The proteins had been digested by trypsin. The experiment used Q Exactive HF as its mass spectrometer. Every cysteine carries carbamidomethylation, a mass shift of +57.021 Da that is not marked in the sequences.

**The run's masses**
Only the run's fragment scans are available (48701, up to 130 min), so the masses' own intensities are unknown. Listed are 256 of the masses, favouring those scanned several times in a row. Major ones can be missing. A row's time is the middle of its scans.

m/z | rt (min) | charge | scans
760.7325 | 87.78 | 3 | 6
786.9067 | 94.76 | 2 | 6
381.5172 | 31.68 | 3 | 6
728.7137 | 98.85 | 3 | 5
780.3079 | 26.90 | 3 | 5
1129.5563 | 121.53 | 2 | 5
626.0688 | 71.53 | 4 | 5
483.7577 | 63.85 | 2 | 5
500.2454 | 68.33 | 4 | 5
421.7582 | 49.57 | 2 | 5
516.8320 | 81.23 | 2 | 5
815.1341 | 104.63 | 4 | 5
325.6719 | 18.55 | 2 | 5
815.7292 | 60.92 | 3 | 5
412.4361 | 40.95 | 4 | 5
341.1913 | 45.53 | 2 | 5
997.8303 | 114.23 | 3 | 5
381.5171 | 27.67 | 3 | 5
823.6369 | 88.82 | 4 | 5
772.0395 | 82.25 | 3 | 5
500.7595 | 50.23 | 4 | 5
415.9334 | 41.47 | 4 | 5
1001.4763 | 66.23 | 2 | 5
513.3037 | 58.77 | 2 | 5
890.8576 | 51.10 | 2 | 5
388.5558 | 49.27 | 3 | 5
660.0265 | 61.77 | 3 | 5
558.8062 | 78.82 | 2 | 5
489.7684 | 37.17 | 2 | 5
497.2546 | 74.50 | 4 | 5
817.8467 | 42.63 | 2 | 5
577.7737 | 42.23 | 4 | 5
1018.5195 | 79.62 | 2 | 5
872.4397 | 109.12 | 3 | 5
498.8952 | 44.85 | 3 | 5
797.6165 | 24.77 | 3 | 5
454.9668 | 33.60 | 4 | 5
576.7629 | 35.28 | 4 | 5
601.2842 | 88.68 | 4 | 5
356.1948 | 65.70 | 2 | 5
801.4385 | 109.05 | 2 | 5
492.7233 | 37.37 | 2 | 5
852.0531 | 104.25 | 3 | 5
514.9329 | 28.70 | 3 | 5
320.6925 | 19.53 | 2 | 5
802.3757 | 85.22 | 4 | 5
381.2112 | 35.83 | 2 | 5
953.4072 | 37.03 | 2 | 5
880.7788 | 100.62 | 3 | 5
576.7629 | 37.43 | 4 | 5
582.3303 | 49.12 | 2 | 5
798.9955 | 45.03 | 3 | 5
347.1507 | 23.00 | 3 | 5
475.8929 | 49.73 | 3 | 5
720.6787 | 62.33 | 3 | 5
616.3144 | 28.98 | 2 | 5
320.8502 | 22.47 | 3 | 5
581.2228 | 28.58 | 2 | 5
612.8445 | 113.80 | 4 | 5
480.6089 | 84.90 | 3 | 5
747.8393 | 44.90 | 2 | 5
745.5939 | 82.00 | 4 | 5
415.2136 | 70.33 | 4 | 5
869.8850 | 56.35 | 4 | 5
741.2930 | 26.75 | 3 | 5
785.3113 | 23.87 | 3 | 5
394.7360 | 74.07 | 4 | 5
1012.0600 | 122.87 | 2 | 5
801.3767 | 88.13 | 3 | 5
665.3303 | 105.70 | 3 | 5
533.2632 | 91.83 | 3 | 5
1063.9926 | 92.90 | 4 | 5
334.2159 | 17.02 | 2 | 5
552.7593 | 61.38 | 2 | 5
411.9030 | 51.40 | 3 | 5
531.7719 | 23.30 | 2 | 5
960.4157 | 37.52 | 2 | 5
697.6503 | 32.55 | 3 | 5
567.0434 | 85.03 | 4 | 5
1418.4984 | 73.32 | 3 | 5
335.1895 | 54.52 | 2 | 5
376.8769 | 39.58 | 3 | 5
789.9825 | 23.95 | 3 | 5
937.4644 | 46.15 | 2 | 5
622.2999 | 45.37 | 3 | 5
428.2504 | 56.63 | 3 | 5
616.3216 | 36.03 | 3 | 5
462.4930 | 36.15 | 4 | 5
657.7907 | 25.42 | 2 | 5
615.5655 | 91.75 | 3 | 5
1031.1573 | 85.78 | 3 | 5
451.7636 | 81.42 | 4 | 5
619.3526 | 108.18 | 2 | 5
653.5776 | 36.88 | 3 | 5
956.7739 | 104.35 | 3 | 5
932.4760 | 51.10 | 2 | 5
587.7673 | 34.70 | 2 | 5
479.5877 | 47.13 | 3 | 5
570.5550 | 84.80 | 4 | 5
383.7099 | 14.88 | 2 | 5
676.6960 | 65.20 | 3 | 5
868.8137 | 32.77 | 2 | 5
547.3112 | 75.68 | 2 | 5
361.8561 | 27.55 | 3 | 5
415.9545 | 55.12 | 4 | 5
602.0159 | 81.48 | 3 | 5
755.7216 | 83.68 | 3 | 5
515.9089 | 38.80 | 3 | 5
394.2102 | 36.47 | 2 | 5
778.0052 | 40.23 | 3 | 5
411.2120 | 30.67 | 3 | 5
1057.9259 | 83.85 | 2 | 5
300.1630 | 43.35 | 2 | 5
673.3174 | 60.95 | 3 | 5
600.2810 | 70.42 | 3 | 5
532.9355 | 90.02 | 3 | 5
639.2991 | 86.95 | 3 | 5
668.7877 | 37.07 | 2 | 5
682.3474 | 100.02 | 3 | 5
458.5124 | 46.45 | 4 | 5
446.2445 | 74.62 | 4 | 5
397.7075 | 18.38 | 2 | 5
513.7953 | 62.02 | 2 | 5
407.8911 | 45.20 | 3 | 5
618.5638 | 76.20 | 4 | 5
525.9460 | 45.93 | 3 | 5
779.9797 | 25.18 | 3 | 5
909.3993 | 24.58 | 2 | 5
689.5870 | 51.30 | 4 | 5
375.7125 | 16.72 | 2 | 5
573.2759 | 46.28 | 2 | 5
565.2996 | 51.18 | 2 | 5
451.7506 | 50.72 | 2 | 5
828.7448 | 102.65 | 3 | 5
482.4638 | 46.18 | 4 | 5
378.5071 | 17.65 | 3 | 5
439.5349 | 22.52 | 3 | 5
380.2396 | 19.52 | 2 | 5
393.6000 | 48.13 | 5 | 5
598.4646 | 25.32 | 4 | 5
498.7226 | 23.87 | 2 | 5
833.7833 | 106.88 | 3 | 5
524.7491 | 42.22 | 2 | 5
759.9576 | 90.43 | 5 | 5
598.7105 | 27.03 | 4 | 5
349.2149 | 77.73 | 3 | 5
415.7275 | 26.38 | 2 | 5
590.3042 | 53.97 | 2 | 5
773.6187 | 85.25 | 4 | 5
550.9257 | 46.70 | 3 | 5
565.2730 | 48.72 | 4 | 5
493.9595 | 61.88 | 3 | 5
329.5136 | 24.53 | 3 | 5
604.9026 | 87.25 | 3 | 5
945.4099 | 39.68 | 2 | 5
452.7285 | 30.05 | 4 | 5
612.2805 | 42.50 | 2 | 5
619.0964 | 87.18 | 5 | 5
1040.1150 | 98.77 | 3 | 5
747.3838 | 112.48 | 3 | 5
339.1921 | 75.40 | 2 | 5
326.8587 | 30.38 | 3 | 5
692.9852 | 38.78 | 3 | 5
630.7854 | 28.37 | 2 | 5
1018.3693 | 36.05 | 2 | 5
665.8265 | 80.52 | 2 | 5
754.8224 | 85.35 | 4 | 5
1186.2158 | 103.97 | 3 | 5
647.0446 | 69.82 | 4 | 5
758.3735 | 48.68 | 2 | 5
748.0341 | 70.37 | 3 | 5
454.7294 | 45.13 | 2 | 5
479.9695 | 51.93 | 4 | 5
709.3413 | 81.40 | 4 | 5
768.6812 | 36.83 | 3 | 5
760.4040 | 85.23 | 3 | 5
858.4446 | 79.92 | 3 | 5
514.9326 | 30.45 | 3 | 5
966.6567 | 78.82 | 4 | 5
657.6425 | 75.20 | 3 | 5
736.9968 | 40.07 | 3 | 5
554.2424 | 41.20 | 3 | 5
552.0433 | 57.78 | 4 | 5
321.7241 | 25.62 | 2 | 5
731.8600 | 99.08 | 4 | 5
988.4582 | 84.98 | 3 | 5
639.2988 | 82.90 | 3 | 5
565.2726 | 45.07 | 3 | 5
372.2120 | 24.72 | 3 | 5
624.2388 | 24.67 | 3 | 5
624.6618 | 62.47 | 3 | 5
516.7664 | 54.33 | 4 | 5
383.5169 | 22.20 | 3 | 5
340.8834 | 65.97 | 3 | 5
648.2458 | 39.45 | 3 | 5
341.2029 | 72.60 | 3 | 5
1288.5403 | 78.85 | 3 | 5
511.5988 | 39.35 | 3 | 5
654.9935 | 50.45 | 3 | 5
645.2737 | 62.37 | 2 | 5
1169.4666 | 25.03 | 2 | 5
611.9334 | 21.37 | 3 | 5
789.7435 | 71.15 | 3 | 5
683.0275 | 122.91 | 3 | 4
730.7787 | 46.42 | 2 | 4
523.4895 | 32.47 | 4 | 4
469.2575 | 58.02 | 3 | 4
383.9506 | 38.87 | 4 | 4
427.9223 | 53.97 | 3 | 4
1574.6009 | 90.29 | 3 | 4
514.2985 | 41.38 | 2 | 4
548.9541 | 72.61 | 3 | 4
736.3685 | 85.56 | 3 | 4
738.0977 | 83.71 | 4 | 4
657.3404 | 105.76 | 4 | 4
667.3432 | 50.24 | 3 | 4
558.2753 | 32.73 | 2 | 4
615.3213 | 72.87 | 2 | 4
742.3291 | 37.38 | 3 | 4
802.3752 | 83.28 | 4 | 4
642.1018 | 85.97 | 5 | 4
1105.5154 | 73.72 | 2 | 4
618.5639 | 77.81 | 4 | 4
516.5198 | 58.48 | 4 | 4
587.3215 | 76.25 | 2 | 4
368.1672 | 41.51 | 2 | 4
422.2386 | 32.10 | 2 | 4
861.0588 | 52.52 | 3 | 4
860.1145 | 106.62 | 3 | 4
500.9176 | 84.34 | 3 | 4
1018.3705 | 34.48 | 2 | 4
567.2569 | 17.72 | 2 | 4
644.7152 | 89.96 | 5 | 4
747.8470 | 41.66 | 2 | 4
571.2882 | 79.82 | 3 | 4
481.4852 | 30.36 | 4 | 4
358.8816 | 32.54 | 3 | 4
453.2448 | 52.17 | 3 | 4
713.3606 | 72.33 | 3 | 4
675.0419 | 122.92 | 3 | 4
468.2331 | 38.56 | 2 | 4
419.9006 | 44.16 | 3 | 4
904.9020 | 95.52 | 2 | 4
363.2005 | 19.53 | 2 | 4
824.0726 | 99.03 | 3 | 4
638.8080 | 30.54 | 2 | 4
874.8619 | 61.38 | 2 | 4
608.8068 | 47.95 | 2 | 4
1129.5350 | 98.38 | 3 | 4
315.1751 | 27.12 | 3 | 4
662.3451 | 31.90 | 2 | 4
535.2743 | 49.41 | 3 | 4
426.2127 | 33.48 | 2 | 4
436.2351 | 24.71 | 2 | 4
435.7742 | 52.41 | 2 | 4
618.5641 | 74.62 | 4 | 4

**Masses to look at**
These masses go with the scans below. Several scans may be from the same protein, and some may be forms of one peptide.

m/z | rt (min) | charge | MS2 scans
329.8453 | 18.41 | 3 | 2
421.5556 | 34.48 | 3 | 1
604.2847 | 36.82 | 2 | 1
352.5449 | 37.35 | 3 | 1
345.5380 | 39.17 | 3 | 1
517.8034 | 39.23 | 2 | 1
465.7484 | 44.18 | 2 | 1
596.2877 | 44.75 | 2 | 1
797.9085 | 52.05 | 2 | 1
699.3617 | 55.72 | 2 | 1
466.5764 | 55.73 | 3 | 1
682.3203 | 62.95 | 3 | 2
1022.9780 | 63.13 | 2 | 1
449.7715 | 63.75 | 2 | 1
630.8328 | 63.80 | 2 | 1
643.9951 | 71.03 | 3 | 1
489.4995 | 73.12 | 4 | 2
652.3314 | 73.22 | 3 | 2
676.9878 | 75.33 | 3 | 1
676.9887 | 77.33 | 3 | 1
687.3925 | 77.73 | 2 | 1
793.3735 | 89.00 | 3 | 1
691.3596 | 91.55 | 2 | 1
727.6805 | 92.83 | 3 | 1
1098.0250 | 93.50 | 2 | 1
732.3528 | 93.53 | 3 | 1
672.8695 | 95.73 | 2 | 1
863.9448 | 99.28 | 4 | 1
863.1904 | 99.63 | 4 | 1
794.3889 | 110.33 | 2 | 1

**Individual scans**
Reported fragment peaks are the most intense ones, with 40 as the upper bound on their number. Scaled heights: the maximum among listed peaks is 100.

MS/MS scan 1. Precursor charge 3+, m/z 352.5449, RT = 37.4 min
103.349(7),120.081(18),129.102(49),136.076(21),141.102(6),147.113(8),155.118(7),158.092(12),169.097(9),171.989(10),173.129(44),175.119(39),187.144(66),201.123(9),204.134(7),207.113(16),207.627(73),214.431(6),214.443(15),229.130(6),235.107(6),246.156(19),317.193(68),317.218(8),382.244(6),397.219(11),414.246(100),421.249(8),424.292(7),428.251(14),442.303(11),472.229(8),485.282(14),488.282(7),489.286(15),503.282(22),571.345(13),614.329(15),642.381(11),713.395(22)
Labelled peaks:
y1: 175.119
y2: 246.156
y3: 317.193
y4: 414.246
y4++: 207.627
y5: 485.282
y6: 614.329
y7: 713.395
b2: 201.123
b4: 442.303
b5: 571.345
b6: 642.381
y1-NH3: 158.092
y2-NH3: 229.130
y4-NH3: 397.219
b4-H2O: 424.292
a2: 173.129
internal AP-CO: 141.102
internal AP: 169.097
ID: TVK(me)VEAPAAR
Estimated probability: 90%

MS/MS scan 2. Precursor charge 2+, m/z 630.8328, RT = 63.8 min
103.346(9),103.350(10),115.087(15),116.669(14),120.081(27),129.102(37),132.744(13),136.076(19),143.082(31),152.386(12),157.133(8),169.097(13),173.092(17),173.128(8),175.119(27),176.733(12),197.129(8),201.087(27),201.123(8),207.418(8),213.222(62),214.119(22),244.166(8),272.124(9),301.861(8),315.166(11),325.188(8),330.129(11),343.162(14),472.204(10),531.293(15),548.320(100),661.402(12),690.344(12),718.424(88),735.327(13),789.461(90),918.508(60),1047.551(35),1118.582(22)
Labelled peaks:
y1: 175.119
y4: 548.320
y5: 661.402
y6: 718.424
y7: 789.461
y8: 918.508
y9: 1047.551
y10: 1118.582
b2: 143.082
b3: 214.119
b4: 343.162
b5: 472.204
y4-NH3: 531.293
a2: 115.087
a4: 315.166
internal AE-CO: 173.092
internal AE: 201.087
internal AAE: 272.124
internal AEE: 330.129
immonium Y: 136.076
ID: AAAEEAGLPLYR
Estimated probability: 99%

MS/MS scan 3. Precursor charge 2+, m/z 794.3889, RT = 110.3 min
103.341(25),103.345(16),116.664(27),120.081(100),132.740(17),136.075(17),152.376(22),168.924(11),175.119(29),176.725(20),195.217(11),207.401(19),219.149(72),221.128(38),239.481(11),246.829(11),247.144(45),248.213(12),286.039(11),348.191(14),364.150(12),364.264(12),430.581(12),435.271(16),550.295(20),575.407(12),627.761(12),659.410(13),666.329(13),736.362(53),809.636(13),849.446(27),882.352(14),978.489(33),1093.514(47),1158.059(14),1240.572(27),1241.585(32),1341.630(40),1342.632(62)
Labelled peaks:
y1: 175.119
y3: 435.271
y4: 550.295
y6: 736.362
y7: 849.446
y8: 978.489
y9: 1093.514
y10: 1240.572
y11: 1341.630
b2: 247.144
b3: 348.191
a2: 219.149
internal TFD: 364.150
immonium F: 120.081
y10 M+1: 1241.585
y11 M+1: 1342.632
ID: FVTFDEIADDFIR
Estimated probability: 99%

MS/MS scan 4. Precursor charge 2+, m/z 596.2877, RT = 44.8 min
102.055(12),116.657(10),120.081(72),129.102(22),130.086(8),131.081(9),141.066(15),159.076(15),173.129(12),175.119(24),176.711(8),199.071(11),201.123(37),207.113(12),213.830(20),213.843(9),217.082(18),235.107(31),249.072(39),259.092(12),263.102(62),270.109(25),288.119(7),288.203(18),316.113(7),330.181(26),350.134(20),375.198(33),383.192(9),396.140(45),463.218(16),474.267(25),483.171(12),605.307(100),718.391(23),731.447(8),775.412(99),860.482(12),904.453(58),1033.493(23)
Labelled peaks:
y1: 175.119
y3: 375.198
y4: 474.267
y5: 605.307
y6: 718.391
y7: 775.412
y8: 904.453
y9: 1033.493
b2: 159.076
b3: 288.119
b2-H2O: 141.066
b3-H2O: 270.109
a2: 131.081
internal SE-H2O: 199.071
internal SE: 217.082
internal EE: 259.092
internal EEG: 316.113
immonium E: 102.055
ID: ASEEGIMVAER
Estimated probability: 75%

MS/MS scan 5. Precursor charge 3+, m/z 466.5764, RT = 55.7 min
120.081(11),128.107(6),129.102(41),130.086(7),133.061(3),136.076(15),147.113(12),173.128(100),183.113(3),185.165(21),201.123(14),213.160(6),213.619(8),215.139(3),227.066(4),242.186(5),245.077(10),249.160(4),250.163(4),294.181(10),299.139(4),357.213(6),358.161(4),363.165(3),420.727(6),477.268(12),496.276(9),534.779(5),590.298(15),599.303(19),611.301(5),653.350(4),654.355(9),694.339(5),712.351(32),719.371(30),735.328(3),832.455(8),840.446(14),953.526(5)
Labelled peaks:
y1: 147.113
y2: 294.181
y4: 496.276
y5: 611.301
y6: 712.351
y7: 840.446
y7++: 420.727
y8: 953.526
y8++: 477.268
y9++: 534.779
y10++: 599.303
b2: 201.123
y1-H2O: 129.102
y1-NH3: 130.086
y6-H2O: 694.339
y10-H2O++: 590.298
b2-H2O: 183.113
a2: 173.128
internal ED-H2O: 227.066
internal LK: 242.186
internal ED: 245.077
internal DLK: 357.213
internal IED: 358.161
immonium F: 120.081
ID: SIEDLKTDTTFK
Estimated probability: 99%

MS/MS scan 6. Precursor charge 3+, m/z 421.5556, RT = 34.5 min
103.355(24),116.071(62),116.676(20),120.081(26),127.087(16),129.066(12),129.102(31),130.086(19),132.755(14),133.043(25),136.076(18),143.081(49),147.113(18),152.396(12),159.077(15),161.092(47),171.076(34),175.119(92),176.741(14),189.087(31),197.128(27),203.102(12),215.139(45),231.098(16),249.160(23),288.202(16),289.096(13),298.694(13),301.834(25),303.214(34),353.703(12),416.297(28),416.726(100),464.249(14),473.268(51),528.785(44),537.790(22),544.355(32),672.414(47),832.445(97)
Labelled peaks:
y1: 175.119
y2: 303.214
y3: 416.297
y4: 544.355
y5: 672.414
y6: 832.445
y6++: 416.726
y7++: 473.268
y8++: 537.790
b2: 189.087
y8-H2O++: 528.785
b2-H2O: 171.076
a2: 161.092
internal TE-CO: 203.102
internal TE: 231.098
internal CQ: 289.096
immonium C(cam): 133.043
ID: STEICQQLKR
Estimated probability: 99%

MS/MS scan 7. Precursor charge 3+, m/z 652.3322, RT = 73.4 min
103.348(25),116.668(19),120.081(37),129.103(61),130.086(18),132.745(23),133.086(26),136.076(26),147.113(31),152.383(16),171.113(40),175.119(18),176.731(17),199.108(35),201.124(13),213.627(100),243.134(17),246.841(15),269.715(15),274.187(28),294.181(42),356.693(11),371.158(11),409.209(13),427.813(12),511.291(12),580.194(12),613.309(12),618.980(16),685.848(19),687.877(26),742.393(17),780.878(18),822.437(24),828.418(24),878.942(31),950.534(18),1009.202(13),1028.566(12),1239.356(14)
Labelled peaks:
y1: 147.113
y2: 294.181
y3: 409.209
y7: 822.437
y8: 950.534
y9++: 511.291
y12++: 685.848
y13++: 742.393
y15++: 828.418
y16++: 878.942
b2: 199.108
y1-H2O: 129.103
y1-NH3: 130.086
a2: 171.113
internal PTGD: 371.158
immonium F: 120.081
ID: TPTGDLSFDAKGDLKDFK
Estimated probability: 99%

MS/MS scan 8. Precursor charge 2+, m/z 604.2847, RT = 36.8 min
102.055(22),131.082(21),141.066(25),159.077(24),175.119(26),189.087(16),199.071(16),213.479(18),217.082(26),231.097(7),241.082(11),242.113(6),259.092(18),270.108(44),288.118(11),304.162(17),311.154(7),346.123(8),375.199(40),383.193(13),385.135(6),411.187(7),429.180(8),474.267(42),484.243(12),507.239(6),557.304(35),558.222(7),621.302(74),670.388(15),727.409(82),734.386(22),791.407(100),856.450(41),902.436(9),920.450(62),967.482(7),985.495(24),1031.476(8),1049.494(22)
Labelled peaks:
y1: 175.119
y2: 304.162
y3: 375.199
y4: 474.267
y5: 621.302
y5++: 311.154
y6: 734.386
y7: 791.407
y8: 920.450
y9: 1049.494
b2: 159.077
b3: 288.118
y5-CH4SO: 557.304
y6-CH4SO: 670.388
y7-CH4SO: 727.409
y8-CH4SO: 856.450
y8-H2O: 902.436
y9-CH4SO: 985.495
y9-H2O: 1031.476
b2-H2O: 141.066
b3-H2O: 270.108
a2: 131.082
internal SE-CO: 189.087
internal SE-H2O: 199.071
internal SE: 217.082
internal EE-CO: 231.097
internal EE-H2O: 241.082
internal EE: 259.092
internal SEE: 346.123
immonium E: 102.055
ID: ASEEGIM(ox)VAER
Estimated probability: 75%

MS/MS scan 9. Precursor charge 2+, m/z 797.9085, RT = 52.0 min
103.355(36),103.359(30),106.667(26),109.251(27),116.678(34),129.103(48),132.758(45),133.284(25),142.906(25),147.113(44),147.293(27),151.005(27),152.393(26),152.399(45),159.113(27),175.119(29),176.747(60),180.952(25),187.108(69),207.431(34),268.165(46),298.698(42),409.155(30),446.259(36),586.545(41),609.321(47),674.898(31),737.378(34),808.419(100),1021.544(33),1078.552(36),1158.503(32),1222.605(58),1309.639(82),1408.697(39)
Labelled peaks:
y1: 147.113
y4: 446.259
y5: 609.321
y6: 737.378
y7: 808.419
y10: 1078.552
y12: 1222.605
y13: 1309.639
y14: 1408.697
b2: 187.108
y1-H2O: 129.103
b3-H2O: 268.165
a2: 159.113
ID: VSVSGSGNVAQYAVEK
Estimated probability: 99%

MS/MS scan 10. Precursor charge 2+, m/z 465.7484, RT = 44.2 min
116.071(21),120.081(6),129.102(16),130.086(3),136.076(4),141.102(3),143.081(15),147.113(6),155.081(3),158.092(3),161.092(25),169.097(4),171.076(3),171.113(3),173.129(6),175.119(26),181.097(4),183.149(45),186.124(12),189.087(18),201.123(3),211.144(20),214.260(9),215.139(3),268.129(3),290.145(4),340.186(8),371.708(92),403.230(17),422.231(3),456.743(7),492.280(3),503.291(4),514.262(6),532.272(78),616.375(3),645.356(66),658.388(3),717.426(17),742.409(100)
Labelled peaks:
y1: 175.119
y2: 290.145
y3: 403.230
y4: 532.272
y5: 645.356
y6: 742.409
y6++: 371.708
y7++: 422.231
b2: 189.087
y1-NH3: 158.092
y4-H2O: 514.262
b2-H2O: 171.076
b3-H2O: 268.129
a2: 161.092
parent-H2O++: 456.743
internal PL-CO: 183.149
internal PL: 211.144
internal PLE: 340.186
ID: STPLEIDR
Estimated probability: 99%

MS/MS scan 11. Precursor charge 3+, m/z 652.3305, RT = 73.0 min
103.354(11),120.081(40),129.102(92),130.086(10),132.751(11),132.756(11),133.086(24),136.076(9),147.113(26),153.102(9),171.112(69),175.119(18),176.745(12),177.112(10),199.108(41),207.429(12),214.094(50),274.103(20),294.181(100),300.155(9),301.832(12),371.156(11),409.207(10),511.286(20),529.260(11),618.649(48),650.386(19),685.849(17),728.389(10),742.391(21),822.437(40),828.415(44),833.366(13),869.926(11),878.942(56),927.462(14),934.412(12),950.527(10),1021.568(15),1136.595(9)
Same precursor as scan 7 and at about the same time. The peaks in common include that scan's y3, y7, y8, y9++, y12++, y13++, y15++ and y16++.
Labelled peaks:
y1: 147.113
y2: 294.181
y3: 409.207
y5: 650.386
y7: 822.437
y8: 950.527
y9: 1021.568
y9++: 511.286
y10: 1136.595
y12++: 685.849
y13++: 742.391
y15++: 828.415
y16++: 878.942
y17++: 927.462
y17+++: 618.649
b2: 199.108
b3: 300.155
b9: 934.412
y1-H2O: 129.102
y1-NH3: 130.086
y16-H2O++: 869.926
a2: 171.112
internal TGD: 274.103
internal PTGD: 371.156
immonium F: 120.081
ID: TPTGDLSFDAKGDLKDFK
Estimated probability: 99%

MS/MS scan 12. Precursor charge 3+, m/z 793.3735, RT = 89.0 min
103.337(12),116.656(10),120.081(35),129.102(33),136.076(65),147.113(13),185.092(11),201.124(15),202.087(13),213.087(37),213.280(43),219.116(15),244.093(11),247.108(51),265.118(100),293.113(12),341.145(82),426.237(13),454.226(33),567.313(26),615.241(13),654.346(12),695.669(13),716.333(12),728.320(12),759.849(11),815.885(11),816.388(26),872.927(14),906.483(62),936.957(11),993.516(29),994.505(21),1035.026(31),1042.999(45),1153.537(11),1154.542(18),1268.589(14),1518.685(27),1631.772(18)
Labelled peaks:
y1: 147.113
y7: 906.483
y8: 993.516
y9: 1153.537
y10: 1268.589
y11++: 716.333
y12: 1518.685
y12++: 759.849
y13: 1631.772
y13++: 816.388
y14++: 872.927
y15++: 936.957
y17++: 1042.999
y17+++: 695.669
b2: 293.113
y1-H2O: 129.102
b5-H2O: 615.241
b6-H2O: 728.320
a2: 265.118
internal SP: 185.092
internal LS: 201.124
internal PD: 213.087
internal DQ: 244.093
internal PDQ: 341.145
internal PDQLLS: 654.346
immonium F: 120.081
immonium Y: 136.076
y9 M+1: 1154.542
ID: EYPDQLLSYN(deam)CSPSFNWKK isolated at M+1
Estimated probability: 90%

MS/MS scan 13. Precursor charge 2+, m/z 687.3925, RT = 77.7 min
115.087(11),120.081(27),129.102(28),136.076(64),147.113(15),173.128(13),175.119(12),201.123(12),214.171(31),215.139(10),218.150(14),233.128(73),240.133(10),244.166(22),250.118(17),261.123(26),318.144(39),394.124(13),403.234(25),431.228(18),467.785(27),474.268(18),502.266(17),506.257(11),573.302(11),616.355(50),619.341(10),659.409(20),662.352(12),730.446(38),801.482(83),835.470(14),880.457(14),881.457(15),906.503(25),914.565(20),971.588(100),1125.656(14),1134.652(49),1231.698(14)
Labelled peaks:
y1: 147.113
y2: 218.150
y6: 659.409
y7: 730.446
y8: 801.482
y9: 914.565
y10: 971.588
y11: 1134.652
y12: 1231.698
y12++: 616.355
b3: 240.133
b6: 573.302
y1-H2O: 129.102
y2-NH3: 201.123
a2: 115.087
internal PY-CO: 233.128
internal PY: 261.123
internal PYG: 318.144
internal PYGL: 431.228
internal PYGLA: 502.266
immonium Y: 136.076
ID: AAPYGLAATQVLAK
Estimated probability: 99%

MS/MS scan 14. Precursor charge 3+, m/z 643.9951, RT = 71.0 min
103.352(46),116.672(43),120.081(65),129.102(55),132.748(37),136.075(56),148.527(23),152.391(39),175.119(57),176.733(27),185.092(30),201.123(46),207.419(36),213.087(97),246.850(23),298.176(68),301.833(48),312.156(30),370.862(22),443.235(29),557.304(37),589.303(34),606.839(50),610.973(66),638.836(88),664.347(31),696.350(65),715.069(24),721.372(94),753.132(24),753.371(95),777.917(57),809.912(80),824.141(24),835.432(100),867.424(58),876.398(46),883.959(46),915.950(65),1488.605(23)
Labelled peaks:
y1: 175.119
y10++: 589.303
y11++: 638.836
y12++: 696.350
y14++: 809.912
y15++: 867.424
y16++: 915.950
y16+++: 610.973
b3: 312.156
b7: 753.371
y10-CH4SO++: 557.304
y11-CH4SO++: 606.839
y12-CH4SO++: 664.347
y14-CH4SO++: 777.917
y15-CH4SO++: 835.432
y16-CH4SO++: 883.959
ID: VPDINDVGLM(ox)EDRATLR
Estimated probability: 90%

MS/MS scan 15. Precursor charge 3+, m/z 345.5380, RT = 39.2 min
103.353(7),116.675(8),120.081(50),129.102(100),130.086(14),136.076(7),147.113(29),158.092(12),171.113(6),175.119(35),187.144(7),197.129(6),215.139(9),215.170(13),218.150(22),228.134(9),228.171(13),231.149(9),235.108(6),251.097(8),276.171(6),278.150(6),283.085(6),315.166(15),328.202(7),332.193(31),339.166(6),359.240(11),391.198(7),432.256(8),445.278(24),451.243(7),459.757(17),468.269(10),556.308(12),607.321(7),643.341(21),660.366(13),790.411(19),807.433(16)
Labelled peaks:
y1: 147.113
y2: 218.150
y3: 332.193
y4: 445.278
y6: 660.366
y7: 807.433
y8++: 468.269
b2: 228.171
y1-H2O: 129.102
y1-NH3: 130.086
y3-NH3: 315.166
y5-NH3: 556.308
y6-NH3: 643.341
y7-NH3: 790.411
y8-NH3++: 459.757
internal LN: 228.134
internal FS: 235.108
internal KF: 276.171
immonium F: 120.081
ID: VKFSQLNAK
Estimated probability: 99%

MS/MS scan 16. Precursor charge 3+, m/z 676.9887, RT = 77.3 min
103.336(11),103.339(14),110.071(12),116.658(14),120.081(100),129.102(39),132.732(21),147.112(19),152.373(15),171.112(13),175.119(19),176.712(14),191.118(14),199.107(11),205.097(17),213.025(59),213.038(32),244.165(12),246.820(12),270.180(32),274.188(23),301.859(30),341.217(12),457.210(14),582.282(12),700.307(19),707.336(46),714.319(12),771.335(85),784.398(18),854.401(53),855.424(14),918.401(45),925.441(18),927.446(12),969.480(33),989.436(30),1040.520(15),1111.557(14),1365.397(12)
Labelled peaks:
y1: 147.112
y3: 457.210
y5: 714.319
y6: 771.335
y7: 918.401
y8: 989.436
b2: 171.112
b3: 270.180
b4: 341.217
b9: 784.398
b11: 969.480
b12: 1040.520
b13: 1111.557
y1-H2O: 129.102
y6-CH4SO: 707.336
y7-CH4SO: 854.401
y8-CH4SO: 925.441
internal FG: 205.097
immonium F: 120.081
ID: IGVAGPMTGANAAFGEQYM(ox)K
Estimated probability: 99%

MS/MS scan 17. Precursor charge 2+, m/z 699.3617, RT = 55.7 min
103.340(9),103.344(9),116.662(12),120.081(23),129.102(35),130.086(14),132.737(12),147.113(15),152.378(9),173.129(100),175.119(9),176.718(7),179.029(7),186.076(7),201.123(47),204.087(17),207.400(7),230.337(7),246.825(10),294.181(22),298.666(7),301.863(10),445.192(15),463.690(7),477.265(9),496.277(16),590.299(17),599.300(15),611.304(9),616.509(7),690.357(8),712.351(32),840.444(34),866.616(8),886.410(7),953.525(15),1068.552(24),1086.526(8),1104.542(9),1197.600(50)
The same neutral mass as scan 5, in a different charge state and at about the same time. Recurring here: scan 5's y2, y4, y5, y6, y7, y8, y8++ and y10++.
Labelled peaks:
y1: 147.113
y2: 294.181
y4: 496.277
y5: 611.304
y6: 712.351
y7: 840.444
y8: 953.525
y8++: 477.265
y9: 1068.552
y10: 1197.600
y10++: 599.300
b2: 201.123
b4: 445.192
b10: 1104.542
y1-H2O: 129.102
y1-NH3: 130.086
y10-H2O++: 590.299
b10-H2O: 1086.526
a2: 173.129
parent-H2O++: 690.357
immonium F: 120.081
ID: SIEDLKTDTTFK
Estimated probability: 99%

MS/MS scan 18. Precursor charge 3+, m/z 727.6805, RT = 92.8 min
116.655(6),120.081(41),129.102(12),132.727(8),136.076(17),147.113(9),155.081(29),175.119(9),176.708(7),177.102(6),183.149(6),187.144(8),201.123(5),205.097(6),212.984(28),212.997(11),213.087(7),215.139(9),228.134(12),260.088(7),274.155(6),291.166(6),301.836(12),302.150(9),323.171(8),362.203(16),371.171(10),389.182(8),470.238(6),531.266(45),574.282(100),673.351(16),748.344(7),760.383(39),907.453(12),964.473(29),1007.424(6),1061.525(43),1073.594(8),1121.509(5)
Labelled peaks:
y1: 147.113
y3: 291.166
y4: 362.203
y6: 574.282
y7: 673.351
y8: 760.383
y9: 907.453
y10: 964.473
y11: 1061.525
y11++: 531.266
b2: 205.097
b7: 748.344
b10: 1007.424
y1-H2O: 129.102
a2: 177.102
internal PG: 155.081
internal PD: 213.087
internal VQ: 228.134
internal SDG: 260.088
internal PGF: 302.150
internal PGFS: 389.182
immonium F: 120.081
ID: GFVQCGVSDGLPGFSVPDASGK
Estimated probability: 99%

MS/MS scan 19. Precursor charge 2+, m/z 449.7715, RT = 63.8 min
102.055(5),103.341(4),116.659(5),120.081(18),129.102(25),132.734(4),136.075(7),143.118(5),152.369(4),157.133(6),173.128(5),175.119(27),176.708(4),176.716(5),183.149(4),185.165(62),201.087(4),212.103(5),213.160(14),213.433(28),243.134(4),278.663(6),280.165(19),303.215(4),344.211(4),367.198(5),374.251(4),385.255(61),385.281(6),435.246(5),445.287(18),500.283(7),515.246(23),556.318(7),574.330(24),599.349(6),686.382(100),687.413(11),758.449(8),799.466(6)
Labelled peaks:
y1: 175.119
y3: 385.255
y4: 500.283
y5: 599.349
y6: 686.382
y7: 799.466
b2: 213.160
a2: 185.165
ID: VISVN(deam)PLR
Estimated probability: 99%

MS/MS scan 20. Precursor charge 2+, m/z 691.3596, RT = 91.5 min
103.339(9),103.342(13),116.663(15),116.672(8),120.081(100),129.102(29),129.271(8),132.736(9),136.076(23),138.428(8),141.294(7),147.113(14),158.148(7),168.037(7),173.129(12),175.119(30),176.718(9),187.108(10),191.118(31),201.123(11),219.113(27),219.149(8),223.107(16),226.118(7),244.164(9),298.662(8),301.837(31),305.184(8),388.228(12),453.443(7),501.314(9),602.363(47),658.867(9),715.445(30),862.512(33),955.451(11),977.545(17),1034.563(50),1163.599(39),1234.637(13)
Labelled peaks:
y1: 175.119
y4: 388.228
y5: 501.314
y6: 602.363
y7: 715.445
y8: 862.512
y9: 977.545
y10: 1034.563
y11: 1163.599
y12: 1234.637
b2: 219.113
a2: 191.118
immonium F: 120.081
ID: FAEGDFITLGGVR
Estimated probability: 99%

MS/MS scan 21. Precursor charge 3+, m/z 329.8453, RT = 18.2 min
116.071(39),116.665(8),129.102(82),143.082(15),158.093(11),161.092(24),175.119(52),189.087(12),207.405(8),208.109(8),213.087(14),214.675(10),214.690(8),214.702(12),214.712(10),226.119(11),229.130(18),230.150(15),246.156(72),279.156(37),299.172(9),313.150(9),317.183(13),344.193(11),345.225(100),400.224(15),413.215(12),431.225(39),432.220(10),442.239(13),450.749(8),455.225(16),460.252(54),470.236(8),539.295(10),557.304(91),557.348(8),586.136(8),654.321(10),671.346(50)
Labelled peaks:
y1: 175.119
y2: 246.156
y3: 345.225
y4: 460.252
y5: 557.304
y5++: 279.156
y6: 671.346
y7++: 400.224
y8++: 450.749
b2: 189.087
b3: 317.183
b4: 431.225
y1-NH3: 158.093
y2-NH3: 229.130
y4-H2O: 442.239
y5-H2O: 539.295
y6-NH3: 654.321
b3-H2O: 299.172
b4-H2O: 413.215
b6-H2O++: 313.150
a2: 161.092
internal PD: 213.087
internal TK: 230.150
internal TKN: 344.193
internal KNPD: 455.225
ID: STKNPDVAR
Estimated probability: 99%

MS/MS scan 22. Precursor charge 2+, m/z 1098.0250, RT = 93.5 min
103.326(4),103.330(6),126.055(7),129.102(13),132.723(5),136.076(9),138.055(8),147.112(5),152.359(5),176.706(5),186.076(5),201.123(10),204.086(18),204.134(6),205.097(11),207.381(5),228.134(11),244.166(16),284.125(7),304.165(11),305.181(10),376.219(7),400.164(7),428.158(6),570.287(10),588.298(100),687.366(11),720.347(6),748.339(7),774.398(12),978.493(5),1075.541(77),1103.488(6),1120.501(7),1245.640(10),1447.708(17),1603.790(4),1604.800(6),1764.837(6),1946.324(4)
Labelled peaks: none made
ID: unassigned

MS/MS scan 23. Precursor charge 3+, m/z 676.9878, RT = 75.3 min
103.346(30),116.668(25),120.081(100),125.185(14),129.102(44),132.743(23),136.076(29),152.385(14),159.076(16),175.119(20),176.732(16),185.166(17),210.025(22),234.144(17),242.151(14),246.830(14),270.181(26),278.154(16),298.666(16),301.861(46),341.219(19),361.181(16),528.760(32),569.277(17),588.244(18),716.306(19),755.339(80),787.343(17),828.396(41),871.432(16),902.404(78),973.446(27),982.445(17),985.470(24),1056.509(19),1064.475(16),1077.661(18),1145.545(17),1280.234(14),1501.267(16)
Labelled peaks:
y2: 278.154
y4: 569.277
y6: 755.339
y7: 902.404
y8: 973.446
b3: 270.181
b4: 341.219
b10: 871.432
b11: 985.470
b12: 1056.509
y1-H2O: 129.102
internal TG: 159.076
internal PM(ox)TGAN: 588.244
immonium F: 120.081
immonium Y: 136.076
ID: IGVAGPM(ox)TGANAAFGEQYMK
Estimated probability: 90%

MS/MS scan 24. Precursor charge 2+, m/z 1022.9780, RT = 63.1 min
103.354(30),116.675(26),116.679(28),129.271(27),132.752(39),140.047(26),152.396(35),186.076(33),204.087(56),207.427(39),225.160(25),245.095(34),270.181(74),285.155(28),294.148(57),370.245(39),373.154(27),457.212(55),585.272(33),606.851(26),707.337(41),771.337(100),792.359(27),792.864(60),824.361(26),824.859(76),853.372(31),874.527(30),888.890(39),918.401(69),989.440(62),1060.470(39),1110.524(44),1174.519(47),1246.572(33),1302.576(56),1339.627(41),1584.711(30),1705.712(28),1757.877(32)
Compared with scan 16, this peptide measures about 16.00 Da heavier. The peaks in common include that scan's b3, y3, y6, y7 and y8.
Labelled peaks:
y2: 294.148
y3: 457.212
y4: 585.272
y6: 771.337
y7: 918.401
y8: 989.440
y9: 1060.470
y10: 1174.519
y12: 1302.576
y15++: 824.361
b3: 270.181
y6-CH4SO: 707.337
y13-CH4SO: 1339.627
y15-CH4SO++: 792.359
b13-NH3: 1110.524
internal PM(ox): 245.095
internal GVAG: 285.155
internal AGPM(ox): 373.154
ID: IGVAGPM(ox)TGANAAFGEQYM(ox)K
Estimated probability: 99%

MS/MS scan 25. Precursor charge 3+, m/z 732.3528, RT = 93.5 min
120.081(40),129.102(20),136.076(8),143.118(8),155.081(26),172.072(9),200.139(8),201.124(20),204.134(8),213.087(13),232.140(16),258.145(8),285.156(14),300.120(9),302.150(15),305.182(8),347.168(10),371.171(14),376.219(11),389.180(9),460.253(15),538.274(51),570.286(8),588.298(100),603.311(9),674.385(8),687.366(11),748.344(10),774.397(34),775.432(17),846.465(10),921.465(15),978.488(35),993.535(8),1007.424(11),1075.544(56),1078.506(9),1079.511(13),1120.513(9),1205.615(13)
Labelled peaks: none made
ID: no confident match

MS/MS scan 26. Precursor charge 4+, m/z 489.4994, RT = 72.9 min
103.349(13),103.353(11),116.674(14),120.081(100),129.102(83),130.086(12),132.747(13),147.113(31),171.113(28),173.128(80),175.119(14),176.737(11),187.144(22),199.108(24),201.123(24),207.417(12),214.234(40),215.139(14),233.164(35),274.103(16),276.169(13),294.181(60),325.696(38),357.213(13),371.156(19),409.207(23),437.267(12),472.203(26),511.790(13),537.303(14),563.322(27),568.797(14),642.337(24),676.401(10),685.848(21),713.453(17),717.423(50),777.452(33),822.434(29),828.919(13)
The same neutral mass as scan 11, in a different charge state and at about the same time. Shared peaks include that scan's b2, y1, y2, y3, y7 and y12++.
Labelled peaks:
y1: 147.113
y2: 294.181
y3: 409.207
y4: 537.303
y5++: 325.696
y7: 822.434
y10++: 568.797
y11++: 642.337
y12++: 685.848
b2: 199.108
b5: 472.203
y1-H2O: 129.102
y1-NH3: 130.086
y2-H2O: 276.169
a2: 171.113
internal LS-CO: 173.128
internal LS: 201.123
internal TGD: 274.103
internal DLK: 357.213
internal PTGD: 371.156
immonium F: 120.081
ID: TPTGDLSFDAKGDLKDFK
Estimated probability: 99%

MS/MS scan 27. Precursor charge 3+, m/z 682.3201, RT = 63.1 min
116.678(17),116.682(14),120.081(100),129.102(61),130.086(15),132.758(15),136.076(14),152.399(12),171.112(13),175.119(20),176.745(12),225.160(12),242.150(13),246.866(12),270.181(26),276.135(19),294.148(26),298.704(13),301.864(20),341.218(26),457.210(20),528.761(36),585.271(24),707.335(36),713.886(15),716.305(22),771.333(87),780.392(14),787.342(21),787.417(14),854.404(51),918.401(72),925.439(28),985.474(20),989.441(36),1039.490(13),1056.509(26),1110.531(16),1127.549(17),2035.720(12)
Same neutral mass as scan 24, at another charge and at about the same time. Shared peaks include that scan's b3, y2, y3, y4, y6, y7 and y8.
Labelled peaks:
y2: 294.148
y3: 457.210
y4: 585.271
y6: 771.333
y7: 918.401
y8: 989.441
b2: 171.112
b3: 270.181
b4: 341.218
b11: 985.474
b12: 1056.509
b13: 1127.549
y1-H2O: 129.102
y1-NH3: 130.086
y2-H2O: 276.135
y6-CH4SO: 707.335
y7-CH4SO: 854.404
y8-CH4SO: 925.439
b12-NH3: 1039.490
b13-NH3: 1110.531
immonium F: 120.081
immonium Y: 136.076
ID: IGVAGPM(ox)TGANAAFGEQYM(ox)K
Estimated probability: 99%

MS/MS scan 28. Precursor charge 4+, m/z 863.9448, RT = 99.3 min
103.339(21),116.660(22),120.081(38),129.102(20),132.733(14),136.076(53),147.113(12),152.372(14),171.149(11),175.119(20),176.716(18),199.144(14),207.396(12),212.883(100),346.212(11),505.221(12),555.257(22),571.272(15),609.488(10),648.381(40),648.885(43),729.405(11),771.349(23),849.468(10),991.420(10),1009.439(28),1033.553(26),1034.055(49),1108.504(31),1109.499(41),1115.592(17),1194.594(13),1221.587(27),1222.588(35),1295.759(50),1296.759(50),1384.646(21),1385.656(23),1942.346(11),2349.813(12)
Labelled peaks:
y1: 147.113
y12: 1295.759
y12++: 648.381
y20++: 1033.553
b8: 1009.439
b8++: 505.221
b9: 1108.504
b10: 1221.587
b11: 1384.646
y1-H2O: 129.102
b8-H2O: 991.420
internal PSVSAE: 571.272
immonium F: 120.081
immonium Y: 136.076
y12++ M+1: 648.885
y20++ M+1: 1034.055
b9 M+1: 1109.499
b10 M+1: 1222.588
y12 M+1: 1296.759
b11 M+1: 1385.656
ID: EFGRDQFEVIYPSVSAEAEPPVSVVDKVVEK isolated at M+3
Estimated probability: 60%

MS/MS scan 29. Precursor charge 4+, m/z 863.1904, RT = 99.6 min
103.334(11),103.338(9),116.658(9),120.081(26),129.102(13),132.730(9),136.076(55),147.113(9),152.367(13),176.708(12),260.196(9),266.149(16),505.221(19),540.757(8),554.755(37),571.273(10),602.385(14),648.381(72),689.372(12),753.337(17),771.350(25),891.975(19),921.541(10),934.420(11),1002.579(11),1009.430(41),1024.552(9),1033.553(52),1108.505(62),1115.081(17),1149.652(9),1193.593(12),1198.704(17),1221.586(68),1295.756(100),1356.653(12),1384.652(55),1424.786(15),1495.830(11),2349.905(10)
Labelled peaks:
y1: 147.113
y5: 602.385
y9: 1002.579
y11: 1198.704
y12: 1295.756
y12++: 648.381
y13: 1424.786
y14: 1495.830
y17++: 891.975
y20++: 1033.553
y20+++: 689.372
y21++: 1115.081
b8: 1009.430
b8++: 505.221
b9: 1108.505
b9++: 554.755
b10: 1221.586
b11: 1384.652
y1-H2O: 129.102
y20-H2O++: 1024.552
a10: 1193.593
a11: 1356.653
internal PSVSAE: 571.273
immonium F: 120.081
immonium Y: 136.076
ID: EFGRDQFEVIYPSVSAEAEPPVSVVDKVVEK
Estimated probability: 90%

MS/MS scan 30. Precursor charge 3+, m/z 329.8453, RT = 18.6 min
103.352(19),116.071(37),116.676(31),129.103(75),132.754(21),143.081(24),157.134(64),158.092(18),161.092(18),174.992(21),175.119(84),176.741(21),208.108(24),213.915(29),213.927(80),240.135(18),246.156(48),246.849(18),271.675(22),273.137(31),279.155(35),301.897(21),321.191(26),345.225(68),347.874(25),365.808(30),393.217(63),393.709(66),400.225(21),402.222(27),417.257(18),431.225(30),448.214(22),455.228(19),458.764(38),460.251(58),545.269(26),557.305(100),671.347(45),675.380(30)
Same precursor as scan 21 and at about the same time. Shared peaks include scan 21's y1, y2, y3, y4, y5, y5++, y6 and y7++.
Labelled peaks:
y1: 175.119
y2: 246.156
y3: 345.225
y4: 460.251
y5: 557.305
y5++: 279.155
y6: 671.347
y7++: 400.225
b4: 431.225
y1-NH3: 158.092
a2: 161.092
internal KNPD: 455.228
ID: STKNPDVAR
Estimated probability: 99%

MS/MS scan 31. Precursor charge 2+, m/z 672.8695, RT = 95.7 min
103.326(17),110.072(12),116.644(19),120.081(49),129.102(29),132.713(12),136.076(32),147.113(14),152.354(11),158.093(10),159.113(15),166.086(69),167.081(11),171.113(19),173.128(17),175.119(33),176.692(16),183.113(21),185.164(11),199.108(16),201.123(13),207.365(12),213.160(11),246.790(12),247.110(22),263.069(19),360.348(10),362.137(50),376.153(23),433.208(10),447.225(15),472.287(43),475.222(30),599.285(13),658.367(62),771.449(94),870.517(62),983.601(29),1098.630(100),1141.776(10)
Labelled peaks:
y1: 175.119
y4: 472.287
y5: 658.367
y6: 771.449
y7: 870.517
y8: 983.601
y9: 1098.630
b2: 247.110
b3: 362.137
b4: 475.222
y1-NH3: 158.093
b2-CH4SO: 183.113
a4: 447.225
internal PT-CO: 171.113
internal TV-CO: 173.128
internal LV-CO: 185.164
internal PT: 199.108
internal TV: 201.123
internal LV: 213.160
internal M(ox)D: 263.069
internal M(ox)DL: 376.153
ID: VM(ox)DLVIWPTVR
Estimated probability: 99%

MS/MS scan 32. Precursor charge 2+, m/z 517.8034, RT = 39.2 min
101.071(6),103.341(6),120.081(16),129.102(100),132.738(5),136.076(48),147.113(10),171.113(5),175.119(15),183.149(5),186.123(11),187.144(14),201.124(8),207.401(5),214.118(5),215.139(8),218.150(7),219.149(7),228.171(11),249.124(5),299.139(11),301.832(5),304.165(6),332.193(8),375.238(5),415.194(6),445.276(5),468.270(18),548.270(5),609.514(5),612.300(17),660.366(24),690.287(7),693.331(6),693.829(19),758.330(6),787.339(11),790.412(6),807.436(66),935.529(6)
Same neutral mass as scan 15, in a different charge state and at about the same time. The peaks in common include that scan's b2, y1, y2, y3, y4, y6, y7 and y8++.
Labelled peaks:
y1: 147.113
y2: 218.150
y3: 332.193
y4: 445.276
y6: 660.366
y7: 807.436
y8: 935.529
y8++: 468.270
b2: 228.171
b3: 375.238
y1-H2O: 129.102
y2-NH3: 201.124
y7-NH3: 790.412
immonium Q: 101.071
immonium F: 120.081
ID: VKFSQLNAK
Estimated probability: 99%

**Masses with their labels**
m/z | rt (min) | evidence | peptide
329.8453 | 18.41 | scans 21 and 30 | STKNPDVAR
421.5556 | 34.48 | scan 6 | STEICQQLKR
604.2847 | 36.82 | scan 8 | ASEEGIM(ox)VAER (uncertain)
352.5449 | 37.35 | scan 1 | TVK(me)VEAPAAR
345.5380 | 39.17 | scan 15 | VKFSQLNAK
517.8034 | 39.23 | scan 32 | VKFSQLNAK
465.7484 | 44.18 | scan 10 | STPLEIDR
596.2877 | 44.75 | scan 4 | ASEEGIMVAER (uncertain)
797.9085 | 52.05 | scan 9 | VSVSGSGNVAQYAVEK
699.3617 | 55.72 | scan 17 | SIEDLKTDTTFK
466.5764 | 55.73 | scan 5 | SIEDLKTDTTFK
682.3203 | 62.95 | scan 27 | IGVAGPM(ox)TGANAAFGEQYM(ox)K
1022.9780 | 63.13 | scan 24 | IGVAGPM(ox)TGANAAFGEQYM(ox)K
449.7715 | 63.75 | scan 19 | VISVN(deam)PLR
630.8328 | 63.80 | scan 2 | AAAEEAGLPLYR
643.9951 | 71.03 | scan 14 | VPDINDVGLM(ox)EDRATLR
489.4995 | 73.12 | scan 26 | TPTGDLSFDAKGDLKDFK
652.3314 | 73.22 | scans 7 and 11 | TPTGDLSFDAKGDLKDFK
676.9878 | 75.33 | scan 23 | IGVAGPM(ox)TGANAAFGEQYMK
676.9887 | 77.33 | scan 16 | IGVAGPMTGANAAFGEQYM(ox)K
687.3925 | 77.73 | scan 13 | AAPYGLAATQVLAK
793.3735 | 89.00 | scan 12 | EYPDQLLSYN(deam)CSPSFNWKK isolated at M+1
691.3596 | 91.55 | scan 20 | FAEGDFITLGGVR
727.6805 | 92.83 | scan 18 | GFVQCGVSDGLPGFSVPDASGK
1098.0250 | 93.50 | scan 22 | no label
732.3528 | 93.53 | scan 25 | no label
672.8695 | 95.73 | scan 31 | VM(ox)DLVIWPTVR
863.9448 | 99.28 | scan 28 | EFGRDQFEVIYPSVSAEAEPPVSVVDKVVEK isolated at M+3 (uncertain)
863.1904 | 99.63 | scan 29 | EFGRDQFEVIYPSVSAEAEPPVSVVDKVVEK
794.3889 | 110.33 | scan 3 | FVTFDEIADDFIR